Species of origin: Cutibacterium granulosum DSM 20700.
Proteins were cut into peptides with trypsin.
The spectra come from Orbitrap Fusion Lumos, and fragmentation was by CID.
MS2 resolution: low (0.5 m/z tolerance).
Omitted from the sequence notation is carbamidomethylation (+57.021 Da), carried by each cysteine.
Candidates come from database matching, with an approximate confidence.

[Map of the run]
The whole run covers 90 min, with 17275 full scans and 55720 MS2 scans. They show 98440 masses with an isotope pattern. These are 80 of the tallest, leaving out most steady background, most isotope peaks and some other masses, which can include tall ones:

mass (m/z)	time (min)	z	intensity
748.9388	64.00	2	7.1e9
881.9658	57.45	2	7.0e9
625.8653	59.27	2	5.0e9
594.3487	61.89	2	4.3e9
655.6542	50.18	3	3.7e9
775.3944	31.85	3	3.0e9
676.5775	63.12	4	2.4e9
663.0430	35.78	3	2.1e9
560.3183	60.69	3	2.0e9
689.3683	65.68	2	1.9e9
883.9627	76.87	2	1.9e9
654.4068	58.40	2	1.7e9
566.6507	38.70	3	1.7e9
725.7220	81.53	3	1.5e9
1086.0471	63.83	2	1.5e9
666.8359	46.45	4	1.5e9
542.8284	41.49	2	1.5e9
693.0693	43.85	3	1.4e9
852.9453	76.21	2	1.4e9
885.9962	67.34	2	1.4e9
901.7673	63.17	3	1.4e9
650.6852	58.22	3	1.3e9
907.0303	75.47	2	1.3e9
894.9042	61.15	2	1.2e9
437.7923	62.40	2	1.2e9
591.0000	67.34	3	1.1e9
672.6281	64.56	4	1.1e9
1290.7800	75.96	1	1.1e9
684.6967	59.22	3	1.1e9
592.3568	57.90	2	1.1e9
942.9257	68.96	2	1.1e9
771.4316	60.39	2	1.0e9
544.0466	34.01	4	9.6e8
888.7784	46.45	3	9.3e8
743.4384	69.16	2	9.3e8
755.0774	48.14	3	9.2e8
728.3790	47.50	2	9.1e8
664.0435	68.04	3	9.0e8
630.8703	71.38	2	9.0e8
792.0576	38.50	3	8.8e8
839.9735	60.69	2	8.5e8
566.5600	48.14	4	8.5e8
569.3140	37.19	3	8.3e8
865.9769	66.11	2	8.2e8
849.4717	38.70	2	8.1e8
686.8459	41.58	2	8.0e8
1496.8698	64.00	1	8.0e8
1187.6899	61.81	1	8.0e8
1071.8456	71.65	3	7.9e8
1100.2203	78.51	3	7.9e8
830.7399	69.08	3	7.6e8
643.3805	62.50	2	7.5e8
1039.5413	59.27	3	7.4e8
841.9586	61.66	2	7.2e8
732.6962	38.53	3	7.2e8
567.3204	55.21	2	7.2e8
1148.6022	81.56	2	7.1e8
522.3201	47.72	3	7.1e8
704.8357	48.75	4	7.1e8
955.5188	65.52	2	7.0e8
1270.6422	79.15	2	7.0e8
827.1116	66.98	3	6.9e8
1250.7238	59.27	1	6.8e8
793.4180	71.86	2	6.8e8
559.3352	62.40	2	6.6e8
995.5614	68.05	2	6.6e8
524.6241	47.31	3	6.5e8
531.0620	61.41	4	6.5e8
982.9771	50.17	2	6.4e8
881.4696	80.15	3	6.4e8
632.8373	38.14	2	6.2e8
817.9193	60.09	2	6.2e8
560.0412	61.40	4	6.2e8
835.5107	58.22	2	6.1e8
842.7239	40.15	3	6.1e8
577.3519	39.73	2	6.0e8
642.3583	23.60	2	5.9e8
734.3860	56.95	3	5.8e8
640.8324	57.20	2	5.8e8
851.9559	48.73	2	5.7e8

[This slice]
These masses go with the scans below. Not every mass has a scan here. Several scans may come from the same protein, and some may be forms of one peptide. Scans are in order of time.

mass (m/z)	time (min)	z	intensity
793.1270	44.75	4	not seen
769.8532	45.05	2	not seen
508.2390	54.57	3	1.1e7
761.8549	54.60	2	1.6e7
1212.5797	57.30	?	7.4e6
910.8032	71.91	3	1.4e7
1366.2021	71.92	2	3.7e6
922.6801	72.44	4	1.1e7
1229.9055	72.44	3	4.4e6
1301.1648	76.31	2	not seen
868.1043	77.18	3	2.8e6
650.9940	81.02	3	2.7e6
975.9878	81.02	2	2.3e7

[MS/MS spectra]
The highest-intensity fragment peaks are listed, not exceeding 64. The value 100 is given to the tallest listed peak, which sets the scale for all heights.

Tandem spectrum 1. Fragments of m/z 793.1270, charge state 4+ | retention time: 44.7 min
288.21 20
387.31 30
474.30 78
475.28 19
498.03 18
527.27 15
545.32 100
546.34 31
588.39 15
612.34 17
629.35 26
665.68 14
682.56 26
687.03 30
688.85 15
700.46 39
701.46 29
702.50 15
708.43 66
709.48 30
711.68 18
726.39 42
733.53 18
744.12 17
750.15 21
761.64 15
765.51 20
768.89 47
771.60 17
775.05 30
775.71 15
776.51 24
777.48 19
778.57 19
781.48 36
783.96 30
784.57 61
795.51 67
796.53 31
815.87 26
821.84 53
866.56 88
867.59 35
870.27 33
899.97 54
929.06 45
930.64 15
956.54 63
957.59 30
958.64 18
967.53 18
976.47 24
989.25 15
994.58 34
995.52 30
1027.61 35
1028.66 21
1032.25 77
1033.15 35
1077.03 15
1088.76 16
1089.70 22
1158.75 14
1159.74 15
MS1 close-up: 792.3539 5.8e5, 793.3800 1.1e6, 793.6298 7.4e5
Assigned peaks: 288.21 y2 | 387.31 y3 | 474.30 y4 | 475.28 y4 13C | 498.03 y9 2+ | 545.32 y5 | 546.34 y5 13C | 708.43 y6 | 709.48 y6 13C | 726.39 b19 3+ | 733.53 y13 2+ | 768.89 b20 3+ | 795.51 y7 | 796.53 y7 13C | 866.56 y8 | 867.59 y8 13C | 930.64 y25 3+ | 967.53 b17 2+ | 989.25 y18 2+ | 994.58 y9 | 1032.25 b18 2+ | 1088.76 b19 2+
Sequence: KHDVNAYTYTHN[Deamidated]DGSQTELQASYASVLR, 45% or KHDVN[Deamidated]AYTYTHNDGSQTELQASYASVLR, 30% or KHDVNAYTYTHNDGSQ[Deamidated]TELQASYASVLR, 15%
Source protein: Cytochrome BD ubiquinol oxidase subunit I (L860_09385, A0A9X5R0J7)

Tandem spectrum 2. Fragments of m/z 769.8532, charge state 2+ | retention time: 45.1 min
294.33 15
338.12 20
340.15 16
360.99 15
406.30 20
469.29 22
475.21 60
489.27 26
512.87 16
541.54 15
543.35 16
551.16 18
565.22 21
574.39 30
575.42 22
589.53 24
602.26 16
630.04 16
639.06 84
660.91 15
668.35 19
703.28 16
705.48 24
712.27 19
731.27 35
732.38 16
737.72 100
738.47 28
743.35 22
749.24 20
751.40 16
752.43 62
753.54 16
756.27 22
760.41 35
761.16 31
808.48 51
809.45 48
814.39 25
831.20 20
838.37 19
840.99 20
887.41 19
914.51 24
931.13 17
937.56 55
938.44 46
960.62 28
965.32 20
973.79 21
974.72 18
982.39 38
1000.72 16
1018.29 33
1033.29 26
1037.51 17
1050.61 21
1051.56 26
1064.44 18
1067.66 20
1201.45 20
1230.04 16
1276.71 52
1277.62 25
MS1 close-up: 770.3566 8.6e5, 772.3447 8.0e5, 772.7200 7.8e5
Assigned peaks: 338.12 y2 | 469.29 y7 2+ | 475.21 y3 | 489.27 b4 | 574.39 y4 | 602.26 b5 | 639.06 y10 2+ | 731.27 b6 | 732.38 b6 13C | 760.41 precursor-H2O 2+ | 808.48 y6 | 937.56 y7 | 965.32 b8 | 1050.61 y8 | 1064.44 b9 | 1201.45 b10 | 1276.71 y10 | 1277.62 y10 13C
Sequence: DM[Oxidation]PELEAYVHYR, 99%
Source protein: Oligoribonuclease (orn, U1F9A6)

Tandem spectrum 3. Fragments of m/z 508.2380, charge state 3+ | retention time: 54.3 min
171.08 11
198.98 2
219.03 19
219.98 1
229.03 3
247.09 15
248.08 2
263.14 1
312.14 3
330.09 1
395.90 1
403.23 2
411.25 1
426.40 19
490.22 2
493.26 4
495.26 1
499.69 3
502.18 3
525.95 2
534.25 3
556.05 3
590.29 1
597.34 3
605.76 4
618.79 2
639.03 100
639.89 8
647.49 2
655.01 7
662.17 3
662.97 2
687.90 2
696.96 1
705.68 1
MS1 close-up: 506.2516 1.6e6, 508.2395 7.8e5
Assigned peaks: 219.03 a2 | 229.03 b2-H2O | 247.09 b2 | 426.40 y10 3+ | 639.03 y10 2+
Sequence: DMPELEAYVHYR, 90%
Source protein: Oligoribonuclease (orn, U1F9A6)

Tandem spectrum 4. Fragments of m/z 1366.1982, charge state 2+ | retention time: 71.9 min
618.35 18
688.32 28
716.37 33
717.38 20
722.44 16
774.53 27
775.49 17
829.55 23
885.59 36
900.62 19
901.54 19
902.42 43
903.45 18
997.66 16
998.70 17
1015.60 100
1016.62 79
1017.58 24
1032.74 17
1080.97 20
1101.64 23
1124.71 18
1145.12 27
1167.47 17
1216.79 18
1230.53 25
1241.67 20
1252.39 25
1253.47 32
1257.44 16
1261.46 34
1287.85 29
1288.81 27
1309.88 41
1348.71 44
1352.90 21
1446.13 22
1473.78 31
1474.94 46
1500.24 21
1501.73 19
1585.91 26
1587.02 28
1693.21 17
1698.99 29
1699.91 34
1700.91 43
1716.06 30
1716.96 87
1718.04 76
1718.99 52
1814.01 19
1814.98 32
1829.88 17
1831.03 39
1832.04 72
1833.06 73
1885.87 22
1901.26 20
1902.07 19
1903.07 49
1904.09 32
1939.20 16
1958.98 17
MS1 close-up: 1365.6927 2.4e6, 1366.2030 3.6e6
Assigned peaks: 618.35 y5 | 688.32 a7 | 716.37 b7 | 774.53 y7 | 829.55 b8 | 900.62 b9 | 902.42 y8 | 903.45 y8 13C | 997.66 b10-H2O or y9-H2O | 998.70 b10-NH3 or y9-NH3 | 1015.60 y9 or b10 | 1101.64 a11 | 1167.47 y21 2+ | 1230.53 y11 | 1241.67 b12-NH3 | 1252.39 y23-H2O 2+ | 1261.46 y23 2+ | 1287.85 y12 | 1288.81 y12 13C | 1309.88 y24 2+ | 1473.78 y13 | 1501.73 b14 | 1585.91 y14-NH3 | 1587.02 y14-NH3 13C | 1698.99 b16-H2O or y15-H2O | 1716.96 y15 | 1718.04 y15 13C | 1814.01 y16-H2O | 1829.88 b17 | 1832.04 y16 | 1833.06 y16 13C | 1885.87 y17-NH3 | 1903.07 y17 | 1904.09 y17 13C
Sequence: IPGMLGFLAN[Deamidated]NEWGSQIQGVN[Deamidated]DLKK, 45% or IPGMLGFLANN[Deamidated]EWGSQIQGVN[Deamidated]DLKK, 25% or IPGMLGFLANNEWGSQ[Deamidated]IQGVN[Deamidated]DLKK, 15%
Source protein: Cytochrome BD ubiquinol oxidase subunit I (L860_09385, A0A9X5R0J7), if the peptide is right

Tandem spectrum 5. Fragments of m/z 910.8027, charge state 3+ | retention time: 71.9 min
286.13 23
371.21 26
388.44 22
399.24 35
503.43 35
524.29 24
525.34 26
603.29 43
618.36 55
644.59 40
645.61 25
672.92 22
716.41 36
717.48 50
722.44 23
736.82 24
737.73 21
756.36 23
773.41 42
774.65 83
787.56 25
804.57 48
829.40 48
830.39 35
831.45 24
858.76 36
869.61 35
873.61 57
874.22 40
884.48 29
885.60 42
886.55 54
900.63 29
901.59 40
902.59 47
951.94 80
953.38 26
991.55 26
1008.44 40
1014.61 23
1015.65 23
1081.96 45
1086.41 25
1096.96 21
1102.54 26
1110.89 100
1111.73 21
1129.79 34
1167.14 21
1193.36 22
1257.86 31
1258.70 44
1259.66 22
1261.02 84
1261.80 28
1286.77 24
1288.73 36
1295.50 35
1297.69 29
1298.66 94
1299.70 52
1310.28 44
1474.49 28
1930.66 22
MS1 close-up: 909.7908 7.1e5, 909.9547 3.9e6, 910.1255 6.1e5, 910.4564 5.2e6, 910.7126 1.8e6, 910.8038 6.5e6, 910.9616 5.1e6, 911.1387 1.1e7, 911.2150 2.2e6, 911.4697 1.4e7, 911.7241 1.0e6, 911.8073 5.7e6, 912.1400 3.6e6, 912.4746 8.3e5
Assigned peaks: 371.21 a4 | 388.44 y3 | 399.24 b4 | 503.43 y4 | 618.36 y5 | 644.59 y12 2+ | 716.41 b7 | 717.48 y6 | 722.44 b13 2+ | 774.65 y7 | 829.40 b8 | 858.76 b16 2+ or y15 2+ | 884.48 y8-H2O | 900.63 b9 | 902.59 y8 | 951.94 y17 2+ | 1008.44 y18 2+ | 1014.61 b10 | 1015.65 y9 | 1081.96 y19 2+ | 1261.02 y23 2+
Sequence: IPGMLGFLANNEWGSQIQGVN[Deamidated]DLKK, 65% or IPGMLGFLAN[Deamidated]NEWGSQIQGVNDLKK, 20% or IPGMLGFLANN[Deamidated]EWGSQIQGVNDLKK, 5%
Source protein: Cytochrome BD ubiquinol oxidase subunit I (L860_09385, A0A9X5R0J7)

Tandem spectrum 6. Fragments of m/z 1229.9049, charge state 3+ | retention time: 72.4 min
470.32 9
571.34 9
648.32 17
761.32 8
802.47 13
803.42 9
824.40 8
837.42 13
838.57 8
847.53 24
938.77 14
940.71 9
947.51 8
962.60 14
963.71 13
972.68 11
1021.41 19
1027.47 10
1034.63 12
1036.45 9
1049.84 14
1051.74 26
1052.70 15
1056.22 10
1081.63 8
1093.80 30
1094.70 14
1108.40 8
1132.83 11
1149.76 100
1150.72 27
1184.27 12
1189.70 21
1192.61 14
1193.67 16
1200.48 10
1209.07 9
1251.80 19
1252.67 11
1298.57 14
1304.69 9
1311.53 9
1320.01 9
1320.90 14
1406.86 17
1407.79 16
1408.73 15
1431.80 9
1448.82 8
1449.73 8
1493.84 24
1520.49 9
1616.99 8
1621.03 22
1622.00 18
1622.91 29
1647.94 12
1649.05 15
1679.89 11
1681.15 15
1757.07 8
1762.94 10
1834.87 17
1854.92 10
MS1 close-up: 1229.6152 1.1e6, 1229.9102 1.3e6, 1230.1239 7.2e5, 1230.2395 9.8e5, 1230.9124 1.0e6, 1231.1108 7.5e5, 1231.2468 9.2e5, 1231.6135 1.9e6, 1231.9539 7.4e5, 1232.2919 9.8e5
Assigned peaks: 470.32 y4 | 571.34 y5 | 761.32 y21 3+ | 837.42 y23 3+ | 847.53 y7 | 962.60 y8 | 1049.84 b10 | 1056.22 b21 2+ | 1093.80 y9 | 1094.70 y9 13C | 1184.27 b23 2+ | 1192.61 y10 | 1320.01 y24 2+ | 1320.90 y11 | 1406.86 b13 | 1407.79 b13 13C | 1431.80 y12-NH3 | 1448.82 y12 | 1449.73 y12 13C | 1493.84 b14 | 1647.94 y14 | 1649.05 y14 13C | 1762.94 y15
Sequence: GMHTHSGLLDELDSGATMADAQQQVMDYITSHVK via the M+1 peak, 90%
Source protein: Oligoribonuclease (orn, U1F9A6)

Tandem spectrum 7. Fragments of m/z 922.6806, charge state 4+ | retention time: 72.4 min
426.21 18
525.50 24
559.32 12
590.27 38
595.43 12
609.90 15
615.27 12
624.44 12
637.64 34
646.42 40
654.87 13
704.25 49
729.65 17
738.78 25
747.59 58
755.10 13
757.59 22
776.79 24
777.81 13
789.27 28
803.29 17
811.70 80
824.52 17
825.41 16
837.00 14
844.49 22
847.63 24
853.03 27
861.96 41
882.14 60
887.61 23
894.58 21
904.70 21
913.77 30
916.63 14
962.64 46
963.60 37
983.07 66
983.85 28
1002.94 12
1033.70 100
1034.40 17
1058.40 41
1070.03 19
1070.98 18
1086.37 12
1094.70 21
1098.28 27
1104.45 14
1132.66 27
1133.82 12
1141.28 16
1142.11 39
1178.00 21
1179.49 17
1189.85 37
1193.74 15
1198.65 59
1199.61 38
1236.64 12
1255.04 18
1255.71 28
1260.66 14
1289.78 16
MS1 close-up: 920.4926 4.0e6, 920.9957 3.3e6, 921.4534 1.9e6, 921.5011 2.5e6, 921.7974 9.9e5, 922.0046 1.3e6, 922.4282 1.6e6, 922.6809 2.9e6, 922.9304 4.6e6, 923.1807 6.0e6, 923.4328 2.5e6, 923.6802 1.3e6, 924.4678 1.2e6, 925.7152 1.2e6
Assigned peaks: 525.50 b10 2+ | 646.42 b12 2+ | 704.25 b13 2+ or b21 3+ | 747.59 b14 2+ | 803.29 b8-H2O | 811.70 b16 2+ | 824.52 y14 2+ | 847.63 y7 | 853.03 b17-H2O 2+ | 861.96 b17 2+ | 882.14 y15 2+ | 962.64 y8 | 983.07 y17 2+ | 1033.70 y18 2+ | 1141.28 y21 2+ | 1198.65 y22 2+ | 1255.04 y23 2+
Sequence: GMHTHSGLLDELDSGATMADAQQQVMDYITSHVK via the M+1 peak, 90%
Source protein: Oligoribonuclease (orn, U1F9A6)

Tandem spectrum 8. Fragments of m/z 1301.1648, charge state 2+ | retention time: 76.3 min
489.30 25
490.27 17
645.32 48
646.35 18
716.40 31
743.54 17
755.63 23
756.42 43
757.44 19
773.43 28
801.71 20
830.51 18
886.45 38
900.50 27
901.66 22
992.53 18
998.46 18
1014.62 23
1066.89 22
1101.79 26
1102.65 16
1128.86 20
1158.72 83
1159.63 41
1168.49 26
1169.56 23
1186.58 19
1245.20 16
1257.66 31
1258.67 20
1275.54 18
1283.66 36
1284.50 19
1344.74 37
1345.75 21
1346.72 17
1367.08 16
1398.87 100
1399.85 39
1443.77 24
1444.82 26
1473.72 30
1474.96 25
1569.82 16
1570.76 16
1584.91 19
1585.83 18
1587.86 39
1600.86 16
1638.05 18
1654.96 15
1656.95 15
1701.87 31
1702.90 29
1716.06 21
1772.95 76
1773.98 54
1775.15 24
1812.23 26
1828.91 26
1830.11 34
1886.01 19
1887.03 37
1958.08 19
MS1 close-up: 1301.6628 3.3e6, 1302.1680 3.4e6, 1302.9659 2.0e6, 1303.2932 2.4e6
Assigned peaks: 489.30 y4 | 645.32 y6 | 646.35 y6 13C | 716.40 b7 | 756.42 y7-NH3 | 757.44 y7-NH3 13C | 773.43 y7 | 886.45 y8 | 900.50 b9 | 1014.62 y9 or b10 | 1158.72 y11 | 1159.63 y11 13C | 1257.66 b12 | 1258.67 b12 13C | 1344.74 y12 | 1345.75 y12 13C | 1443.77 b13 | 1444.82 b13 13C | 1473.72 y13 | 1569.82 b15-H2O or y14-H2O | 1587.86 y14 | 1701.87 y15 | 1702.90 y15 13C | 1772.95 y16 | 1773.98 y16 13C | 1828.91 b17 | 1886.01 y17
Sequence: IPGMLGFLANNEWGSQIQGVNDLK, 99%
Source protein: Cytochrome BD ubiquinol oxidase subunit I (L860_09385, A0A9X5R0J7)

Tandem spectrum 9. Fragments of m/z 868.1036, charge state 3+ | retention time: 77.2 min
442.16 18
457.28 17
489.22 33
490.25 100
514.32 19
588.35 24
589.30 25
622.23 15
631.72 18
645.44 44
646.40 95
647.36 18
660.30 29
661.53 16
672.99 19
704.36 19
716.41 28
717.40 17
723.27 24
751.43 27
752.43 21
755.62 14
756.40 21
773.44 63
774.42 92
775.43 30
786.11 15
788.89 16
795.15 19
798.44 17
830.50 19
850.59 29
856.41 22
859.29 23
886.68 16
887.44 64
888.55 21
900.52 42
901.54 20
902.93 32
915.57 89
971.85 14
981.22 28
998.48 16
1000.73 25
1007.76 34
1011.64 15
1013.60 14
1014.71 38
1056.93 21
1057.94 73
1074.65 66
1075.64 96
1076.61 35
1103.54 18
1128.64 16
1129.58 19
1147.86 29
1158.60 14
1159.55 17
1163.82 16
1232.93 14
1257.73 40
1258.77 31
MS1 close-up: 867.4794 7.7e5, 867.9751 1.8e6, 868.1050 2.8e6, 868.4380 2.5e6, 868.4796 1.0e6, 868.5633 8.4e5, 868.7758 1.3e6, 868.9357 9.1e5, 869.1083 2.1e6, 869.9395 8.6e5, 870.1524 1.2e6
Assigned peaks: 489.22 y4 | 588.35 y5 | 645.44 y6 | 672.99 y12 2+ | 716.41 b7 | 717.40 b7 13C | 723.27 b13 2+ | 751.43 b14 2+ | 756.40 y7-NH3 | 773.44 y7 | 795.15 b15 2+ | 859.29 b16 2+ | 886.68 y8 | 887.44 y16 2+ | 900.52 b9 | 901.54 b9 13C | 915.57 b17 2+ | 1014.71 y9 | 1057.94 b20 2+ | 1129.58 b11 | 1158.60 y11
Sequence: IPGMLGFLAN[Deamidated]NEWGSQIQGVNDLK, 45% or IPGMLGFLANN[Deamidated]EWGSQIQGVNDLK, 40%
Source protein: Cytochrome BD ubiquinol oxidase subunit I (L860_09385, A0A9X5R0J7)

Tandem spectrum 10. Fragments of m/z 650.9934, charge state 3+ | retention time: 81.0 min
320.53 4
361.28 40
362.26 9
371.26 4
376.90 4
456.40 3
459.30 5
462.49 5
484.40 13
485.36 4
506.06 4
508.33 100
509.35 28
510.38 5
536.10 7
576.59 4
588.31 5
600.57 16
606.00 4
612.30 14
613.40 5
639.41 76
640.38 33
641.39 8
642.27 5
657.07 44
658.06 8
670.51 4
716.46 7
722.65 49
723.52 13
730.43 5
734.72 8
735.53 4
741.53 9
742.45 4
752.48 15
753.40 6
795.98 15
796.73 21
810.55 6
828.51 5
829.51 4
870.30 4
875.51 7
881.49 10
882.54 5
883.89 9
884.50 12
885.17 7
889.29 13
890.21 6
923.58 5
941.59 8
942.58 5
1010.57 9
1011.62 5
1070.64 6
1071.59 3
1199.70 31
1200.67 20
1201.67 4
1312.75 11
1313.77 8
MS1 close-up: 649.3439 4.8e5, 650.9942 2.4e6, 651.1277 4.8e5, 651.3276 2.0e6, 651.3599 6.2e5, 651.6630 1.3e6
Assigned peaks: 361.28 y2 | 362.26 y2 13C | 371.26 b4 | 376.90 y5 2+ | 456.40 a5 | 484.40 b5 | 485.36 b5 13C | 508.33 y3 | 509.35 y3 13C | 536.10 b10 2+ | 600.57 b11 2+ | 606.00 y9 2+ | 612.30 b6 | 613.40 b6 13C | 639.41 y4 | 640.38 y4 13C | 657.07 b12 2+ | 670.51 y10 2+ | 722.65 b13 2+ | 741.53 b7 | 742.45 b7 13C | 752.48 y5 | 753.40 y5 13C | 795.98 b14 2+ | 810.55 b8-H2O | 828.51 b8 | 881.49 y6 | 882.54 y6 13C | 883.89 y14 2+ | 889.29 b15 2+ | 923.58 b9-H2O | 941.59 b9 | 942.58 b9 13C | 1010.57 y7 | 1011.62 y7 13C | 1070.64 b10 | 1071.59 b10 13C | 1199.70 b11 | 1200.67 b11 13C | 1312.75 b12 | 1313.77 b12 13C
Sequence: ALADIQESIEELMFWR, 99%
Source protein: Oligoribonuclease (orn, U1F9A6)

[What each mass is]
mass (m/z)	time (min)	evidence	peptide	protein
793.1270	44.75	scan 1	KHDVNAYTYTHN[Deamidated]DGSQTELQASYASVLR (site uncertain)	Cytochrome BD ubiquinol oxidase subunit I (A0A9X5R0J7)
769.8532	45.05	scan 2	DM[Oxidation]PELEAYVHYR	orn
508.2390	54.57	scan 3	DMPELEAYVHYR	orn
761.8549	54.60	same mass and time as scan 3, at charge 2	DMPELEAYVHYR	orn
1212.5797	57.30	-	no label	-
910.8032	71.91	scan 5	IPGMLGFLANNEWGSQIQGVN[Deamidated]DLKK (site uncertain)	Cytochrome BD ubiquinol oxidase subunit I (A0A9X5R0J7)
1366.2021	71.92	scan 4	IPGMLGFLAN[Deamidated]NEWGSQIQGVN[Deamidated]DLKK (only a guess)	Cytochrome BD ubiquinol oxidase subunit I (A0A9X5R0J7), if the peptide is right
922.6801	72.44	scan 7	GMHTHSGLLDELDSGATMADAQQQVMDYITSHVK via the M+1 peak	orn
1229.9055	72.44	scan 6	GMHTHSGLLDELDSGATMADAQQQVMDYITSHVK via the M+1 peak	orn
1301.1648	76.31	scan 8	IPGMLGFLANNEWGSQIQGVNDLK	Cytochrome BD ubiquinol oxidase subunit I (A0A9X5R0J7)
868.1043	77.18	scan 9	IPGMLGFLAN[Deamidated]NEWGSQIQGVNDLK (site uncertain)	Cytochrome BD ubiquinol oxidase subunit I (A0A9X5R0J7)
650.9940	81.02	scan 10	ALADIQESIEELMFWR	orn
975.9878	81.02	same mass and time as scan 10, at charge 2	ALADIQESIEELMFWR	orn

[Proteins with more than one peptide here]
- Scans 1, 5, 8 and 9: 3 peptides of Cytochrome BD ubiquinol oxidase subunit I (L860_09385, A0A9X5R0J7). These scans cover residues 299-350 of its 504 residues. Scan 4 may belong here too.
- Scans 2, 3, 6, 7 and 10: 3 peptides of Oligoribonuclease (orn, U1F9A6). These scans cover residues 61-94, 116-127 and 158-173 of its 204 residues.